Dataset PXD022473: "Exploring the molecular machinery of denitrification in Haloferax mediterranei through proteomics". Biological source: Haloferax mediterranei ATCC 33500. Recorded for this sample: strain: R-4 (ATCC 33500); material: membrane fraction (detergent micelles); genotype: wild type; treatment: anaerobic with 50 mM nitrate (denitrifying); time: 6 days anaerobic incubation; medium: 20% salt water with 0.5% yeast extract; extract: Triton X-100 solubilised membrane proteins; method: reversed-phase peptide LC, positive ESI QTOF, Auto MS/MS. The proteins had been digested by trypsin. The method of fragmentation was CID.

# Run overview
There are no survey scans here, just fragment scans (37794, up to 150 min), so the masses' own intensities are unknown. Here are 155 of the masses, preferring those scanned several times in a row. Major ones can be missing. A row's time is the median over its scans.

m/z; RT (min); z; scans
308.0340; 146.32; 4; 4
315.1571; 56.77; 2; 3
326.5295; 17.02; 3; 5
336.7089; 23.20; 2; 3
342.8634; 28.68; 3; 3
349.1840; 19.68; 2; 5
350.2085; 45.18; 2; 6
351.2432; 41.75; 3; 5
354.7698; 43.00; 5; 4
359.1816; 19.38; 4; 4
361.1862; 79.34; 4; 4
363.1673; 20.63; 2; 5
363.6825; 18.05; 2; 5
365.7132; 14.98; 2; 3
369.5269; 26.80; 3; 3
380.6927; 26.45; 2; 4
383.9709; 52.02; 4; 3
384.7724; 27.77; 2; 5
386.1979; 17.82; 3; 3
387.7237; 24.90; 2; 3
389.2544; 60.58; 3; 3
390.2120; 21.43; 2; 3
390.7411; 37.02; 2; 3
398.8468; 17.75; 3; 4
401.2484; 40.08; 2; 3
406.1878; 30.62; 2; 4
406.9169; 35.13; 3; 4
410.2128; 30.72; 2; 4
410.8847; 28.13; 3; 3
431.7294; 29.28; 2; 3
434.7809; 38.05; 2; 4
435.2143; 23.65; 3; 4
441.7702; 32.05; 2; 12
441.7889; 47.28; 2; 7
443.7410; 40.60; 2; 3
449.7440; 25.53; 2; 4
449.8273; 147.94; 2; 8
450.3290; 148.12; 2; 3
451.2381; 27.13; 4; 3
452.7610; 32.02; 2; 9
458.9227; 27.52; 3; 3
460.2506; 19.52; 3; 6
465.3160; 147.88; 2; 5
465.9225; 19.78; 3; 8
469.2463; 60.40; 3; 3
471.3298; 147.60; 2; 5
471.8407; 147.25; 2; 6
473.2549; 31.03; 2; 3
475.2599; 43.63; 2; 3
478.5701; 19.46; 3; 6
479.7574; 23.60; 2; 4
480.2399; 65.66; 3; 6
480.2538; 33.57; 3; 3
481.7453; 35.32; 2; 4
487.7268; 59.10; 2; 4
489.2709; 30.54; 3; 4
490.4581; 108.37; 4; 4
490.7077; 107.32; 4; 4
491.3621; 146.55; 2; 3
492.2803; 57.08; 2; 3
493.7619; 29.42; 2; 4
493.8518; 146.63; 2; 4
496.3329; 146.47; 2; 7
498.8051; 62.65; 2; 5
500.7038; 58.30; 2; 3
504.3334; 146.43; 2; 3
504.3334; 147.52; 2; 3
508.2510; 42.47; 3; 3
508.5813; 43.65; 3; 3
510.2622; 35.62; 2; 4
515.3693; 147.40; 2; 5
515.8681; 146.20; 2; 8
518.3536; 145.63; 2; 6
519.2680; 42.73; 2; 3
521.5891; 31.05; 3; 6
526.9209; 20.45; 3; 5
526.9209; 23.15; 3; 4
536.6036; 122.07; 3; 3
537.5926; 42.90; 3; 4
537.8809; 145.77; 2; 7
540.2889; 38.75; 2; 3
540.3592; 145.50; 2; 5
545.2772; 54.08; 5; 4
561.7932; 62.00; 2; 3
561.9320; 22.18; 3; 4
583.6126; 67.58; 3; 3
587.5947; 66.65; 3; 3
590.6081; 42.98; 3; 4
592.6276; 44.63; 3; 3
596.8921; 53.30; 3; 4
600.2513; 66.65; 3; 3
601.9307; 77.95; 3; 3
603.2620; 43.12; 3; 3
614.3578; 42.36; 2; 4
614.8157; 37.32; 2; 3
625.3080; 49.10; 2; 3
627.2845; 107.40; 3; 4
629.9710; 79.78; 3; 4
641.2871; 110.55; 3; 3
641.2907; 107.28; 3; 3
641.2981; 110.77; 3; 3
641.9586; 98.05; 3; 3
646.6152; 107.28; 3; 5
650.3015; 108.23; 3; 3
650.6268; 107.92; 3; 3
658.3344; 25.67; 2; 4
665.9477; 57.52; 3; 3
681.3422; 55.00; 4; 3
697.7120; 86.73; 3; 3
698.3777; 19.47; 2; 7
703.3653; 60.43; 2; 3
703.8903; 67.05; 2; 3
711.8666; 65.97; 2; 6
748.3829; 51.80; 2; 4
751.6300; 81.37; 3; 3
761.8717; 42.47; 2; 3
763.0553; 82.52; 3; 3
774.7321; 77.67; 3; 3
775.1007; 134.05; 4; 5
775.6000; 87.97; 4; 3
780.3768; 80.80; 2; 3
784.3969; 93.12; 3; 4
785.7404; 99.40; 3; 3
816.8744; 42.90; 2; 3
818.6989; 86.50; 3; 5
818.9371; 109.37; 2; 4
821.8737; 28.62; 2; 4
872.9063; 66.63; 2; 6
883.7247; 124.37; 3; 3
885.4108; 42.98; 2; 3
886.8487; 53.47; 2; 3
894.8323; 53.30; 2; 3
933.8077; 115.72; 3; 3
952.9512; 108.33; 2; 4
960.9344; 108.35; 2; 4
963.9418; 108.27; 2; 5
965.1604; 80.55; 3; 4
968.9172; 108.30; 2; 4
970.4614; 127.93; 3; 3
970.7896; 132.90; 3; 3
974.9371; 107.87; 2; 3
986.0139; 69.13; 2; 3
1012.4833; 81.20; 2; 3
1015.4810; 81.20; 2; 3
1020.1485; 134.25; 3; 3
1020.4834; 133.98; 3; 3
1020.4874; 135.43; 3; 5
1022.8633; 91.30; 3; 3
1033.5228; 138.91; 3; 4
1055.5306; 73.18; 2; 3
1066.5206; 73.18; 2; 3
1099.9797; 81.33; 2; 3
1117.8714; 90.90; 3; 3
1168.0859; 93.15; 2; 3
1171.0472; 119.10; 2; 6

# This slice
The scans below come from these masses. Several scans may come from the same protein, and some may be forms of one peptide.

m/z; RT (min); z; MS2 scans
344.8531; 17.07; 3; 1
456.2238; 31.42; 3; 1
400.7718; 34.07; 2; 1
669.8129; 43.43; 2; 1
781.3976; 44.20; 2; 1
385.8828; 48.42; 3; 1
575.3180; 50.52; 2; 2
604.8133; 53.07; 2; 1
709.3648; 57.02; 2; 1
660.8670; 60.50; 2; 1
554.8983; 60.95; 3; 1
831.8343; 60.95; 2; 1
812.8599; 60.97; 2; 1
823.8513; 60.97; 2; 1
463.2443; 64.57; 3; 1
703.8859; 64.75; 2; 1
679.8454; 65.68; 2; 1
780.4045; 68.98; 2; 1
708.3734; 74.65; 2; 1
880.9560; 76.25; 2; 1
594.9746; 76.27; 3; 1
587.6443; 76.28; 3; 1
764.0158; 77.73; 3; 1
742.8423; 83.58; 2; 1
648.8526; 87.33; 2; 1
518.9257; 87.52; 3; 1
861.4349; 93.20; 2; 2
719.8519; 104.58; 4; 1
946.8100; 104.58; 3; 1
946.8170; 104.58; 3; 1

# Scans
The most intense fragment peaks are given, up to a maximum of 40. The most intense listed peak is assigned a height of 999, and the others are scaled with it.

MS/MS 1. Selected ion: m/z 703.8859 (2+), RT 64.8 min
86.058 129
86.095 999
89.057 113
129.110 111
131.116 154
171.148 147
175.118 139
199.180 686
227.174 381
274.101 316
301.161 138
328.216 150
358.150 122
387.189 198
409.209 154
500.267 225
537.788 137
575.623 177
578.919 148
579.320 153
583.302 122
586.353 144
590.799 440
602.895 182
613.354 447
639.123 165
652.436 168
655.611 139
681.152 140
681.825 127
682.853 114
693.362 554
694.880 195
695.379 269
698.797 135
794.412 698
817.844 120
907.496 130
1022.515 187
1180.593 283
Best match: LLTGDITGGGLAYR
Confidence: 0.99
Peak labels:
86.095,immonium L/I
794.412,y8
199.180,a2
693.362,y7
613.354,b6
590.799,y12++
227.174,b2
274.101,internal TGD
1180.593,y12
695.379,parent-NH3++
500.267,b5
694.880,parent-H2O++
1022.515,y10
409.209,y3
579.320,y5
328.216,b3
175.118,y1
907.496,y9

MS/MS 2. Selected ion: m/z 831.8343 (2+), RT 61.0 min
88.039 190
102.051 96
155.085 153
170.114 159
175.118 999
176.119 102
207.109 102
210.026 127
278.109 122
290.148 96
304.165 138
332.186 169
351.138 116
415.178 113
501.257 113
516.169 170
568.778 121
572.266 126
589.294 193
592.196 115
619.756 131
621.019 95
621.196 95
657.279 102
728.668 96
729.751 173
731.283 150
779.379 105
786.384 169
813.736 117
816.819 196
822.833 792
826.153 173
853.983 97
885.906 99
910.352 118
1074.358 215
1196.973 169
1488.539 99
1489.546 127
Best match: unassigned

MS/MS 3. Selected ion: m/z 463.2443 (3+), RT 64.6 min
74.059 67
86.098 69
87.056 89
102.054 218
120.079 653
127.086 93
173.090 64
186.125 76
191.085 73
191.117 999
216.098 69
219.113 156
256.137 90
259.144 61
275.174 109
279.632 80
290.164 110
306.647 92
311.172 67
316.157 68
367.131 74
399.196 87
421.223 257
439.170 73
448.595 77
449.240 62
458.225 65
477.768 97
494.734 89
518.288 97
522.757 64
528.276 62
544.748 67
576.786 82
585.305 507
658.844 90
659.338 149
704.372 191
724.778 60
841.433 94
Best match: AFNTIHWETLR
Confidence: 0.99
Peak labels:
191.117,a2
120.079,immonium F
585.305,y9++
421.223,y6++
102.054,immonium E
704.372,y5
219.113,b2
518.288,y4
477.768,y7++
841.433,y6
658.844,y10++
87.056,immonium N
576.786,y9-NH3++
186.125,y3-H2O++
86.098,immonium L/I
216.098,internal NT
74.059,immonium T
528.276,y8++

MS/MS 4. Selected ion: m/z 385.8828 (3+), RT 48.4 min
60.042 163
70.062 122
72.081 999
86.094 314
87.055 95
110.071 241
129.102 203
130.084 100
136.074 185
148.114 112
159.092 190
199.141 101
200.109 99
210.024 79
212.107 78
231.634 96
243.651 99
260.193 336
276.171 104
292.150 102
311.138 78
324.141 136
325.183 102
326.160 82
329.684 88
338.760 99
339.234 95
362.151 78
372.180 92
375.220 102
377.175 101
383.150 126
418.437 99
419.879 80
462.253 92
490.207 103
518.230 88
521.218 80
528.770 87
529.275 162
Best match: VWHASLSDIK
Confidence: 0.90
Peak labels:
72.081,immonium V
260.193,y2
86.094,immonium L/I
110.071,immonium H
129.102,y1-H2O
159.092,immonium W
324.141,internal WH
375.220,y3
130.084,y1-NH3
231.634,y4++
462.253,y4
528.770,y9++
212.107,b3++

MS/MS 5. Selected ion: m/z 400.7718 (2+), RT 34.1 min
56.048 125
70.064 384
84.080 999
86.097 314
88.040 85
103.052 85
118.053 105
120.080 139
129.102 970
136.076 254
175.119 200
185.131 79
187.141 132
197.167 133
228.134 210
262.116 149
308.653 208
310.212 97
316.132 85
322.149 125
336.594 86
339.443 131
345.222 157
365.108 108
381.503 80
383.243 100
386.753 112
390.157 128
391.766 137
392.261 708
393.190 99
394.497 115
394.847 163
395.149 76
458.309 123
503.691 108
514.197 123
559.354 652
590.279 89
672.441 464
Best match: KITLIGR
Confidence: 0.99
Peak labels:
84.080,immonium K-NH3
392.261,parent-NH3++
559.354,y5
672.441,y6
86.097,immonium L/I
175.119,y1
345.222,y3
391.766,parent-H2O++
458.309,y4

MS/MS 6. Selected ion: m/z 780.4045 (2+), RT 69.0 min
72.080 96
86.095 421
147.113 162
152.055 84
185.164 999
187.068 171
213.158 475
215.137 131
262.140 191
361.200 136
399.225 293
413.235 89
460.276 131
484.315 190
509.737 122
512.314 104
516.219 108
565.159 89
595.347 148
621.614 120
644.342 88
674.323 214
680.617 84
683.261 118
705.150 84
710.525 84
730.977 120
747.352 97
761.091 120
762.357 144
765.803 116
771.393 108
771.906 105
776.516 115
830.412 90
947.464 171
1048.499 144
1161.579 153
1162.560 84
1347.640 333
Best match: IVGELTDEGWVVDK
Confidence: 0.99
Peak labels:
185.164,a2
213.158,b2
86.095,immonium L/I
1347.640,y12
399.225,b4
674.323,y12++
262.140,y2
484.315,a5
147.113,y1
1161.579,y10
595.347,b6-H2O
1048.499,y9
215.137,internal LT
460.276,y4
771.393,parent-H2O++
512.314,b5
72.080,immonium V

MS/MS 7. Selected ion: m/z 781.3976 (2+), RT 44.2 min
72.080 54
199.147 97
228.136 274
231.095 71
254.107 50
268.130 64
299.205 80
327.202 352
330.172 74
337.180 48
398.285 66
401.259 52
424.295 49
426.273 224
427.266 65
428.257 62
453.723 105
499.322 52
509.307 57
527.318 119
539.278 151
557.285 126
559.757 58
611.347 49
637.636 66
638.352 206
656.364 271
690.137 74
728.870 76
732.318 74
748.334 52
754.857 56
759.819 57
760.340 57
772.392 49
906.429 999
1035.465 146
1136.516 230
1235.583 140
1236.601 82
Best match: GAVVVTEPPSTGYER
Confidence: 0.90
Peak labels:
906.429,y8
327.202,b4
228.136,b3
656.364,b7
1136.516,y10
426.273,b5
638.352,b7-H2O
1035.465,y9
1235.583,y11
527.318,b6
453.723,y8++
299.205,a4
231.095,internal TE
559.757,y10-H2O++
509.307,b6-H2O
72.080,immonium V
499.322,a6
772.392,parent-H2O++

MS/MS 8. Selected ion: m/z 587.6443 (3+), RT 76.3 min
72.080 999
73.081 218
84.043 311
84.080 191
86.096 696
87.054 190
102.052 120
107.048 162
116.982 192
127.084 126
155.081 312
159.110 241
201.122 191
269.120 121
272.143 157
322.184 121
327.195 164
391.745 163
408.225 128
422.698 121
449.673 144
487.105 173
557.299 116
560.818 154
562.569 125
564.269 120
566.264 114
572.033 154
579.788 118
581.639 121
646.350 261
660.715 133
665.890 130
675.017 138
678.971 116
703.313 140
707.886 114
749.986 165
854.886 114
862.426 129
Best match: DTNATAIVLSESDGLVR
Confidence: 0.60
Peak labels:
72.080,immonium V
86.096,immonium L/I
84.043,immonium E-H2O
646.350,y6
862.426,y8
581.639,parent-H2O+++

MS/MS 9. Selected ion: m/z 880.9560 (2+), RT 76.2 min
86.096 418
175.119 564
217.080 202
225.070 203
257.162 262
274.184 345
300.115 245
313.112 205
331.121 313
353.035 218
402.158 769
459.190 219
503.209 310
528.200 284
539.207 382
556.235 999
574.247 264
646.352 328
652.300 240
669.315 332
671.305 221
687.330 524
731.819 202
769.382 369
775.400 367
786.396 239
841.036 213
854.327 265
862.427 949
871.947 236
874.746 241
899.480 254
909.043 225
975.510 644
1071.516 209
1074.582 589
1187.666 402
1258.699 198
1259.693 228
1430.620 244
Best match: DTNATAIVLSESDGLVR
Confidence: 0.99
Peak labels:
556.235,b6-H2O
862.427,y8
402.158,b4
975.510,y9
1074.582,y10
175.119,y1
687.330,b7
86.096,immonium L/I
1187.666,y11
769.382,b8-NH3
775.400,y7
274.184,y2
669.315,b7-H2O
646.352,y6
331.121,b3
503.209,b5
574.247,b6
257.162,y2-NH3
899.480,b9
786.396,b8
871.947,parent-H2O++
1259.693,y12 iso1
313.112,b3-H2O
217.080,b2
1258.699,y12

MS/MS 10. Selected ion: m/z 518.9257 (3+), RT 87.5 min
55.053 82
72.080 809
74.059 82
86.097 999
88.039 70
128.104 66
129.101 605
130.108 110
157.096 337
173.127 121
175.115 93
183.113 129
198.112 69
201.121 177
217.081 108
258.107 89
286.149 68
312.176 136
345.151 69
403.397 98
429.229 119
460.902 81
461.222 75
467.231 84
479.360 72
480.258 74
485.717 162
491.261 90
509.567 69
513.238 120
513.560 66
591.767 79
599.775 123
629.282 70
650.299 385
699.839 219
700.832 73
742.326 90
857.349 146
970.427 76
Best match: GVVTDIIDEWDHR
Confidence: 0.99
Peak labels:
86.097,immonium L/I
72.080,immonium V
129.101,a2
650.299,y10++
157.096,b2
699.839,y11++
201.121,internal VT
485.717,y7++
857.349,y6
312.176,y2
183.113,internal VT-H2O
599.775,y9++
173.127,internal VT-CO
429.229,internal VTDI
217.081,internal TD
175.115,y1
742.326,y5
74.059,immonium T
970.427,y7
88.039,immonium D

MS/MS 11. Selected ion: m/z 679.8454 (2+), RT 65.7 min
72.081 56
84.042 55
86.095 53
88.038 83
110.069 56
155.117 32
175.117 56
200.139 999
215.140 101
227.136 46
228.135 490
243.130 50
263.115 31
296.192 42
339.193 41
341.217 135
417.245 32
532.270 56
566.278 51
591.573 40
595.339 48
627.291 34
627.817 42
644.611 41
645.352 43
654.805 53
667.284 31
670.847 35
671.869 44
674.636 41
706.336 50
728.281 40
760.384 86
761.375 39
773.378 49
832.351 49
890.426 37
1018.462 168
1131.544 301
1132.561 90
Best match: NIIEEDLDIER
Confidence: 0.99
Peak labels:
200.139,a2
228.135,b2
1131.544,y9
1018.462,y8
341.217,b3
760.384,y6
88.038,immonium D
532.270,y4
175.117,y1
86.095,immonium L/I
566.278,y9++
645.352,y5
417.245,y3

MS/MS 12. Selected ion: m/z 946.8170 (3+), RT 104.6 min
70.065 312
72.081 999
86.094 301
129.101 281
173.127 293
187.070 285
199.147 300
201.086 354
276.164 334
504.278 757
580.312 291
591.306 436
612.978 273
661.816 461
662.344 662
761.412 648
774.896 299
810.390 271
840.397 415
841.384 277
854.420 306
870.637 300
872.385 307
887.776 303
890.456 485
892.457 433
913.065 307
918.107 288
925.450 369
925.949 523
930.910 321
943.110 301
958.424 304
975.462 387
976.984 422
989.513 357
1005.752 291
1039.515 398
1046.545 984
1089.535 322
Best match: AEETLAGVHWVEVEELGVEVASVETR
Confidence: 0.90
Peak labels:
72.081,immonium V
1046.545,y10
504.278,y4
662.344,y6
761.412,y7
925.949,b17++ iso1
890.456,y8
661.816,b12++
591.306,y5
840.397,b15++
1039.515,b19++
925.450,b17++
989.513,y9
201.086,b2
276.164,y2
86.094,immonium L/I
580.312,y11++

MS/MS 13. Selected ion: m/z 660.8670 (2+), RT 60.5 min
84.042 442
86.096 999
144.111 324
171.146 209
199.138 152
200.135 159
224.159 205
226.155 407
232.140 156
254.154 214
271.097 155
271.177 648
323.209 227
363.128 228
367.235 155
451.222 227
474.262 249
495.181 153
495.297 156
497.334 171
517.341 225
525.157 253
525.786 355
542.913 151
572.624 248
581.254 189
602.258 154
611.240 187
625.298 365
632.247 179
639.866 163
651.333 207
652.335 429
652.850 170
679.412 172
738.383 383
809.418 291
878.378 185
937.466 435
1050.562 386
Best match: K[+43.0058]VLQALETYGR
Confidence: 0.90
Peak labels:
86.096,immonium L/I
271.177,b2
937.466,y8
1050.562,y9
738.383,y6
625.298,y5
525.786,y9++
144.111,a1
809.418,y7
254.154,b2-NH3
679.412,b6-NH3
495.297,b4-NH3
232.140,y2
367.235,b3-NH3

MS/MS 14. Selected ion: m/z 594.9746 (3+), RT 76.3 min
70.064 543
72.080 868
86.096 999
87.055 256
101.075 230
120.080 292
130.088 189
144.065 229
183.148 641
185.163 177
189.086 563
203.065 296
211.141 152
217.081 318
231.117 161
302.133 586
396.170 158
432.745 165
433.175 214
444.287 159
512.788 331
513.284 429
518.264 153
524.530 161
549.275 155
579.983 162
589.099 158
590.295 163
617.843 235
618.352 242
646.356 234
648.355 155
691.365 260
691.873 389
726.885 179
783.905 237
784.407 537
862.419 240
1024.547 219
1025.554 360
Best match: unidentified

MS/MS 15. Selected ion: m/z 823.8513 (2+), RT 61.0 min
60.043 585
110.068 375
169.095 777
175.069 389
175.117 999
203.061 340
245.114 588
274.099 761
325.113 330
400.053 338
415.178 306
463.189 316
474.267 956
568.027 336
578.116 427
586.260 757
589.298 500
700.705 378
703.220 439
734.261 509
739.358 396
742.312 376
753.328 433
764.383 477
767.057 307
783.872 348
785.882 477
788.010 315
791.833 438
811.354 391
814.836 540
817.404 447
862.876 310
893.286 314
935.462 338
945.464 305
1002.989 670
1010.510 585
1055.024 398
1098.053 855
Best match: SNESFDAAVDDAIDR with a sodium ion in place of a proton (+21.982 Da); the site is not settled
Confidence: 0.40
Peak labels:
175.117,y1
474.267,y4
60.043,immonium S
814.836,parent-H2O++
589.298,y5
325.113,a3
945.464,y9

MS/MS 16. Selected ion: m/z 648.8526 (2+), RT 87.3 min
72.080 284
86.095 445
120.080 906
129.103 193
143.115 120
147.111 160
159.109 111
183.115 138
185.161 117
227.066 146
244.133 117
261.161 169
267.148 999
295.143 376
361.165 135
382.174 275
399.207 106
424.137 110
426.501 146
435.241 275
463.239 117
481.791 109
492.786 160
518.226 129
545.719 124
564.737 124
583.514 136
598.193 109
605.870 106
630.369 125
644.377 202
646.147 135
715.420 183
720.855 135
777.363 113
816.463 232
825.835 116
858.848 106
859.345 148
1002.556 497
Best match: FFSVTAPLMGVK
Confidence: 0.99
Peak labels:
267.148,a2
120.080,immonium F
1002.556,y10
86.095,immonium L/I
295.143,b2
72.080,immonium V
382.174,b3
816.463,y8
644.377,y6
129.103,y1-H2O
715.420,y7
147.111,y1
492.786,y10-H2O++
463.239,b4-H2O
399.207,internal PLMG

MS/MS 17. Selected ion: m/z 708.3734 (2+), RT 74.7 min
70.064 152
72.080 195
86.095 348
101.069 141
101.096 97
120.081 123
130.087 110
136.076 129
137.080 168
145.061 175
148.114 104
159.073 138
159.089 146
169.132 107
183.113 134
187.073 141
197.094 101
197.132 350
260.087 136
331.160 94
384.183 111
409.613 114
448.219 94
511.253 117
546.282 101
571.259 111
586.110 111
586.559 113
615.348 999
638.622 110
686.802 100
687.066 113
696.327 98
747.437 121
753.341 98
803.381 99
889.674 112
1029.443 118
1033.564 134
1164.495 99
Best match: GEPVGALFVVGDAGK
Confidence: 0.90
Peak labels:
615.348,y13++
86.095,immonium L/I
72.080,immonium V
70.064,immonium P
187.073,b2
1033.564,y11
120.081,immonium F
511.253,b6
130.087,y1-NH3
546.282,y6

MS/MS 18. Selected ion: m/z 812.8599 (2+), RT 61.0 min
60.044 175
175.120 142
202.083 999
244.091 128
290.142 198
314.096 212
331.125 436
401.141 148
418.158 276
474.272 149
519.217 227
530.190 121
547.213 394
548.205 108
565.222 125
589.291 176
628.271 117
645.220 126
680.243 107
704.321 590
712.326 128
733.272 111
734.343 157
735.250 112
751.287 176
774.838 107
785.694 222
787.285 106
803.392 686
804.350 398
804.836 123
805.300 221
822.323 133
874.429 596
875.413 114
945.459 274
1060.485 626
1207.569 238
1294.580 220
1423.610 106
Best match: SNESFDAAVDDAIDR
Confidence: 0.99
Peak labels:
202.083,b2
803.392,y7
1060.485,y10
874.429,y8
704.321,y6
331.125,b3
804.350,parent-NH3++
547.213,b5-H2O
418.158,b4
945.459,y9
1207.569,y11
805.300,b8-NH3
1294.580,y12
314.096,b3-NH3
290.142,y2
589.291,y5
751.287,b7
60.044,a1
474.272,y4
175.120,y1
822.323,b8
244.091,internal NE
712.326,y13++
565.222,b5
733.272,b7-H2O
548.205,b5-NH3
680.243,b6
1423.610,y13

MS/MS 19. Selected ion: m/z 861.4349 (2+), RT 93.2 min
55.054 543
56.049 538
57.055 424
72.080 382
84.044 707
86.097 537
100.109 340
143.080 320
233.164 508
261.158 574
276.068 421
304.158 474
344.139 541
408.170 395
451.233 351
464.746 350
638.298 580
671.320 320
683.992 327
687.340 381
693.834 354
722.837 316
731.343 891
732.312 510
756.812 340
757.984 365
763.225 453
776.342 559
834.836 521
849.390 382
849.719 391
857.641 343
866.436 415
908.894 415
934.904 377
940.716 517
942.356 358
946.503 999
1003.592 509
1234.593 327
Best match: FLVEDGDPLVDAFER
Confidence: 0.90
Peak labels:
946.503,y8
731.343,y13++
84.044,immonium E-H2O
261.158,b2
776.342,b7
86.097,immonium L/I
233.164,a2
304.158,y2
72.080,immonium V
451.233,y3
464.746,y8-H2O++
722.837,y13-NH3++

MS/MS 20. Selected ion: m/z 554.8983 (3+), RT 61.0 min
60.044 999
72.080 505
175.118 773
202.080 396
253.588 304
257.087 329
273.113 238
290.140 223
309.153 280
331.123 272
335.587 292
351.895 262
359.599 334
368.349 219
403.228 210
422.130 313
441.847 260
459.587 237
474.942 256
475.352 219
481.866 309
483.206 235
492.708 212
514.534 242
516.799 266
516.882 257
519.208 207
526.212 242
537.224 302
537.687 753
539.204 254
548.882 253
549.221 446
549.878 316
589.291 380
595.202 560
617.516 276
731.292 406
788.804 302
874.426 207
Relative to scan 18, the neutral mass is about 37.97 Da heavier. Recurring here: that scan's b2, b3, y1, y2, y5 and y8.
Best match: SNESFDAAVDDAIDR plus a potassium ion in place of a proton (+37.956 Da), site not determined
Confidence: 0.90
Peak labels:
60.044,a1
175.118,y1
72.080,immonium V
549.221,parent-NH3+++
731.292,y13++
202.080,b2
589.291,y5
331.123,b3
548.882,parent-H2O+++
273.113,y2-NH3
290.140,y2
403.228,y3
874.426,y8

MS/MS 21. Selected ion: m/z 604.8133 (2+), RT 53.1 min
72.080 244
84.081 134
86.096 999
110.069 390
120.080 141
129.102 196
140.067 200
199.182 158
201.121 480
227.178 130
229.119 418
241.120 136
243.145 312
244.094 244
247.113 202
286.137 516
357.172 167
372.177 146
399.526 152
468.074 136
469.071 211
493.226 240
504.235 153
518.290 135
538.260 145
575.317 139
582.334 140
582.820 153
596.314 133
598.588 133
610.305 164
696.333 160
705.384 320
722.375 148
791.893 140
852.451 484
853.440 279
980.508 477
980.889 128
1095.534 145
Best match: LDGAFVISDSGK
Confidence: 0.99
Peak labels:
86.096,immonium L/I
286.137,b3
852.451,y8
201.121,a2
980.508,y10
229.119,b2
705.384,y7
244.094,internal DGA
72.080,immonium V
493.226,y5
129.102,y1-H2O
357.172,b4
504.235,b5
1095.534,y11
120.080,immonium F
84.081,immonium K-NH3

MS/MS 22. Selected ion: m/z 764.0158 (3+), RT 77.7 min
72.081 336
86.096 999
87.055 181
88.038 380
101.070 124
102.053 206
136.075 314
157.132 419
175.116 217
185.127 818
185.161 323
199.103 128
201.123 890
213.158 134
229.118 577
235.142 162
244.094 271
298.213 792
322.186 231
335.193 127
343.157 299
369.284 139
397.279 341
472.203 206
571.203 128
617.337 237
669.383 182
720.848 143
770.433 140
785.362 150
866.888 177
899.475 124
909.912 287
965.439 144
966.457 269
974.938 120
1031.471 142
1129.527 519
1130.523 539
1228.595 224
Best match: DLNESYEYDYVETPHLFR
Confidence: 0.90
Peak labels:
86.096,immonium L/I
201.123,a2
229.118,b2
88.038,a1
72.081,immonium V
136.075,immonium Y
343.157,b3
909.912,y14++
244.094,internal NE
322.186,y2
175.116,y1
102.053,immonium E
472.203,b4
669.383,y5
87.055,immonium N
965.439,y15-H2O++
1031.471,y16++
770.433,y6
571.203,internal YEYD
335.193,y5++
899.475,y7

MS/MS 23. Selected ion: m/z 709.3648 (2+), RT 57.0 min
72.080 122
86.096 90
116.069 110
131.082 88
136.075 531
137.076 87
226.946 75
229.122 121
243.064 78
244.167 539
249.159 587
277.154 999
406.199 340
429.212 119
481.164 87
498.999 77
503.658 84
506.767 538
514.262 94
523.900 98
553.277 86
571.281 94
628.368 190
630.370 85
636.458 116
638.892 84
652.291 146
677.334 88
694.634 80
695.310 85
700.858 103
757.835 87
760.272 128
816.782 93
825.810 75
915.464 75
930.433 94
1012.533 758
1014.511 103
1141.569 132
Best match: YLEPSAEGVDIPK
Confidence: 0.90
Peak labels:
277.154,b2
1012.533,y10
249.159,a2
244.167,y2
506.767,y10++
136.075,immonium Y
406.199,b3
628.368,y6
1141.569,y11
72.080,immonium V
700.858,parent-NH3++
571.281,y11++
86.096,immonium L/I
137.076,immonium Y iso1
915.464,y9

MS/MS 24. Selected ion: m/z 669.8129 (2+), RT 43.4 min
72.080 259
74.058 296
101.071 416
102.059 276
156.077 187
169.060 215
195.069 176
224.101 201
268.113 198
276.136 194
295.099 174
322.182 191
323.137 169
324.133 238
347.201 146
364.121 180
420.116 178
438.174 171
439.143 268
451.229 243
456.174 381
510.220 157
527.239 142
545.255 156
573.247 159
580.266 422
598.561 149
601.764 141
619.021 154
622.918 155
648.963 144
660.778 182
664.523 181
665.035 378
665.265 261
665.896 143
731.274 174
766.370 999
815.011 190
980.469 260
Best match: ETQDVSVEEFR
Confidence: 0.99
Peak labels:
766.370,y6
580.266,y4
101.071,immonium Q
456.174,b4-H2O
74.058,immonium T
980.469,y8
72.080,immonium V
451.229,y3
322.182,y2
573.247,b5
545.255,a5

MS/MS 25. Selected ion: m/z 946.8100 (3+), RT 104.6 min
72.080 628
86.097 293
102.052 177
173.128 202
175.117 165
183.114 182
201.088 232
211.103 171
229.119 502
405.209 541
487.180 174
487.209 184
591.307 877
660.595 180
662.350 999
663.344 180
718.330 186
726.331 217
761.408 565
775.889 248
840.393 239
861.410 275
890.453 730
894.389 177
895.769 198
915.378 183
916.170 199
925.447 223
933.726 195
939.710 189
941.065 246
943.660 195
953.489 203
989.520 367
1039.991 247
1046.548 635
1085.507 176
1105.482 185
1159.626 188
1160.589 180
Same precursor as scan 12 and at about the same time. Shared peaks include that scan's b15++, b17++, y5, y6, y7, y8, y9 and y10.
Best match: AEETLAGVHWVEVEELGVEVASVETR
Confidence: 0.90
Peak labels:
662.350,y6
591.307,y5
890.453,y8
1046.548,y10
72.080,immonium V
761.408,y7
405.209,y3
229.119,internal VE
989.520,y9
86.097,immonium L/I
775.889,b14++
840.393,b15++
201.088,b2
925.447,b17++
1159.626,y11
175.117,y1

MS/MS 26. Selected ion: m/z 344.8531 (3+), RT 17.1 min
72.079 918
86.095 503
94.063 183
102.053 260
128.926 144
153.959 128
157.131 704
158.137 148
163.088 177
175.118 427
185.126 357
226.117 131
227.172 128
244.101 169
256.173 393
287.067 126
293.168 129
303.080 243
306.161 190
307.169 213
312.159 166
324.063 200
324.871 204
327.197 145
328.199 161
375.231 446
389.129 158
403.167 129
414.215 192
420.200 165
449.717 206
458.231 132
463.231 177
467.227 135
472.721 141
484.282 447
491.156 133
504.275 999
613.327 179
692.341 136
Best match: VRVEENMR
Confidence: 0.90
Peak labels:
72.079,immonium V
484.282,b4
175.118,y1
256.173,b2
102.053,immonium E
307.169,b5++
306.161,y2
613.327,b5
420.200,y3
467.227,y7++
458.231,y7-H2O++
403.167,y3-NH3

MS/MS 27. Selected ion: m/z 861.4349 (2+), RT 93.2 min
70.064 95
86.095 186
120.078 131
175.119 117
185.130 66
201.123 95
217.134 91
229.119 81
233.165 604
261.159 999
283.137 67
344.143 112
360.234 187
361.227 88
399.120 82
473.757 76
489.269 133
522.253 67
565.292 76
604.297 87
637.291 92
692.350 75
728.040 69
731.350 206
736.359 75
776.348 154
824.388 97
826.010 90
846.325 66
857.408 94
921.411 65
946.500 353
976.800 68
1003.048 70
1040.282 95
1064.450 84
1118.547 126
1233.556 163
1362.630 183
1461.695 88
The same precursor as scan 19 and at about the same time. The peaks in common include scan 19's b2, b7, y8 and y13++.
Best match: FLVEDGDPLVDAFER
Confidence: 0.90
Peak labels:
261.159,b2
233.165,a2
946.500,y8
731.350,y13++
360.234,b3
86.095,immonium L/I
1362.630,y12
1233.556,y11
776.348,b7
489.269,b4
120.078,immonium F
1118.547,y10
175.119,y1
344.143,internal VED
201.123,internal VE-CO
70.064,immonium P
637.291,y5
1461.695,y13
604.297,b5
229.119,internal VE
473.757,y8++
736.359,y6
522.253,y9-H2O++

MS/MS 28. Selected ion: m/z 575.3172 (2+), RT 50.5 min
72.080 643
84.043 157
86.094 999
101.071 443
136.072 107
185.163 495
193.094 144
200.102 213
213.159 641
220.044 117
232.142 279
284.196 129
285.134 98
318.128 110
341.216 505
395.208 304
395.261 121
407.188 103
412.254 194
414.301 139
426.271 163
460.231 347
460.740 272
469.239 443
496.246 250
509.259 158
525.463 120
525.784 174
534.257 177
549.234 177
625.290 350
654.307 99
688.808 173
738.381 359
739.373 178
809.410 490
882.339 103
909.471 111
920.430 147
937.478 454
Compared with scan 13, this peptide measures about 171.10 Da lighter. The peaks in common include scan 13's y2, y5, y6, y7, y8 and y9++.
Best match: VLQALETYGR
Confidence: 0.99
Peak labels:
86.094,immonium L/I
72.080,immonium V
213.159,b2
341.216,b3
185.163,a2
809.410,y7
937.478,y8
101.071,immonium Q
469.239,y8++
738.381,y6
625.290,y5
460.231,y8-H2O++
395.208,y3
232.142,y2
496.246,y4
200.102,internal QA
412.254,b4
525.784,y9++
426.271,internal LQAL
84.043,immonium E-H2O
920.430,y8-NH3

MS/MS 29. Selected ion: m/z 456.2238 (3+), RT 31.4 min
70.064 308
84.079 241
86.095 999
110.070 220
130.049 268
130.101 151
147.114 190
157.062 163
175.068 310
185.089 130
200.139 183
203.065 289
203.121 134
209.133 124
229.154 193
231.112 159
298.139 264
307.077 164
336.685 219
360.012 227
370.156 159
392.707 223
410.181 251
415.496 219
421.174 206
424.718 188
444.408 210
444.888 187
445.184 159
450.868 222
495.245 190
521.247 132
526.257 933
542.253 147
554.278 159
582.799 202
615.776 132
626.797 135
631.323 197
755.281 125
Best match: DSLPDAHHFAEK
Confidence: 0.90
Peak labels:
86.095,immonium L/I
526.257,y9++
70.064,immonium P
203.065,b2
298.139,b3-H2O
110.070,immonium H
582.799,y10++
631.323,y5
147.114,y1

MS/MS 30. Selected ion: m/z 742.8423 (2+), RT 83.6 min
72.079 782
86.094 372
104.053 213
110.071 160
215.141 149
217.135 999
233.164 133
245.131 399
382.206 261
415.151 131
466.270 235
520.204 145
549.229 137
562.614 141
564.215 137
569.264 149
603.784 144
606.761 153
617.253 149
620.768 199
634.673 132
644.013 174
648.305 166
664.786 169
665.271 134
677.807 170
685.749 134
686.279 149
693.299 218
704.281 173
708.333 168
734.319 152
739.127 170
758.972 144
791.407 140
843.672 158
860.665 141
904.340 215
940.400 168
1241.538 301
Best match: no confident match

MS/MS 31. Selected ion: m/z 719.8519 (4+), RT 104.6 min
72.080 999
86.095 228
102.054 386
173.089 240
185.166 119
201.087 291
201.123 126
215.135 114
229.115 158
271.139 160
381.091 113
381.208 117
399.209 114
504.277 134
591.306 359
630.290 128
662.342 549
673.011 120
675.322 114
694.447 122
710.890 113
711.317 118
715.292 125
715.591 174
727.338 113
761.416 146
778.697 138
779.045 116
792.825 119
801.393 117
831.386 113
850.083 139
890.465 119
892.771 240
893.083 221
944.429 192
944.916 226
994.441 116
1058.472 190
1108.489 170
Best match: AEETLAGVHWVEVEELGVEVASVETR + a potassium ion in place of a proton (+37.956 Da) (site open)
Confidence: 0.40
Peak labels:
72.080,immonium V
662.342,y6
102.054,immonium E
591.306,y5
201.087,b2
173.089,a2
892.771,y24+++
86.095,immonium L/I
944.429,b17++
1058.472,b19++
715.591,parent-NH3++++
761.416,y7
504.277,y4
890.465,y8
381.208,y7++

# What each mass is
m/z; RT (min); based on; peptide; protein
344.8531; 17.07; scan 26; VRVEENMR; dacZ
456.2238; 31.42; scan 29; DSLPDAHHFAEK; NADP oxidoreductase (I3RB07)
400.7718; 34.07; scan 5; KITLIGR; ddeA
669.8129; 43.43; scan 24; ETQDVSVEEFR; thrS
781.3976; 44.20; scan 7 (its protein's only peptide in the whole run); GAVVVTEPPSTGYER; hcp9 (rests on one peptide)
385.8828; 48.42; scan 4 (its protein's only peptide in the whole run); VWHASLSDIK; Lrp/AsnC family transcription regulator (M0JAY0) (rests on one peptide)
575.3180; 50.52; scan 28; VLQALETYGR; thrS
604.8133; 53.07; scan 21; LDGAFVISDSGK; dacZ
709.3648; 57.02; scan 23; YLEPSAEGVDIPK; dacZ
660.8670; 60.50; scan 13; K[+43.0058]VLQALETYGR; thrS
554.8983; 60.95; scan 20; SNESFDAAVDDAIDR and a potassium ion in place of a proton (+37.956 Da), position not fixed by the fragments; ddeA
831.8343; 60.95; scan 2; no label; -
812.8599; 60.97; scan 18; SNESFDAAVDDAIDR; ddeA
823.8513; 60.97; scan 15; SNESFDAAVDDAIDR with a sodium ion in place of a proton (+21.982 Da) (unlocalised) (only a guess); ddeA, if the peptide is right
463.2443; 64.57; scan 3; AFNTIHWETLR; NADP oxidoreductase (I3RB07)
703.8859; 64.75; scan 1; LLTGDITGGGLAYR; pstC2
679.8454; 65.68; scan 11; NIIEEDLDIER; thrS
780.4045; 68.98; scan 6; IVGELTDEGWVVDK; ptpS
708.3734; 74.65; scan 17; GEPVGALFVVGDAGK; dacZ
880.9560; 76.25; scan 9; DTNATAIVLSESDGLVR; dacZ
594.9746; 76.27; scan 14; no label; -
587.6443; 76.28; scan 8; DTNATAIVLSESDGLVR (uncertain); dacZ, if the peptide is right
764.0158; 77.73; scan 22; DLNESYEYDYVETPHLFR; thrS
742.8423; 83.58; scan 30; no label; -
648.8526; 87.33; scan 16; FFSVTAPLMGVK; pstC2
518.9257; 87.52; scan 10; GVVTDIIDEWDHR; ptpS
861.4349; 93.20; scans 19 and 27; FLVEDGDPLVDAFER; ptpS
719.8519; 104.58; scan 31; AEETLAGVHWVEVEELGVEVASVETR with a potassium ion in place of a proton (+37.956 Da); the site is not settled (only a guess); ddeA, if the peptide is right
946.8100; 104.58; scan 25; AEETLAGVHWVEVEELGVEVASVETR; ddeA
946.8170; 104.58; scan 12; AEETLAGVHWVEVEELGVEVASVETR; ddeA

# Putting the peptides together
- Scans 1 and 16: 2 peptides of Phosphate transport system permease protein (pstC2, I3R760). These scans cover residues 52-63 and 275-288 of its 319 residues.
- Scans 3 and 29: 2 peptides of NADP oxidoreductase (HFX_6295, I3RB07). These scans cover residues 73-84 and 123-133 of its 211 residues.
- Scans 5, 12, 18, 20 and 25: 3 peptides of Dodecin (ddeA, I3R815). These scans cover residues 5-52 of its 68 residues. Scans 15 and 31 may belong here too.
- Scans 6, 10, 19 and 27: 3 peptides of 6-carboxy-5,6,7,8-tetrahydropterin synthase (ptpS, I3R5K5). These scans cover residues 65-106 of its 158 residues.
- Scans 9, 17, 21, 23 and 26: 5 peptides of Diadenylate cyclase (dacZ, I3R5F0). These scans cover residues 102-109, 143-157, 192-203, 210-222 and 237-253 of its 269 residues. Scan 8 may belong here too.
- Scans 11, 13, 22, 24 and 28: 5 peptides of Threonine--tRNA ligase (thrS, I3R5H0). These scans cover residues 127-137, 272-300 and 612-622 of its 642 residues.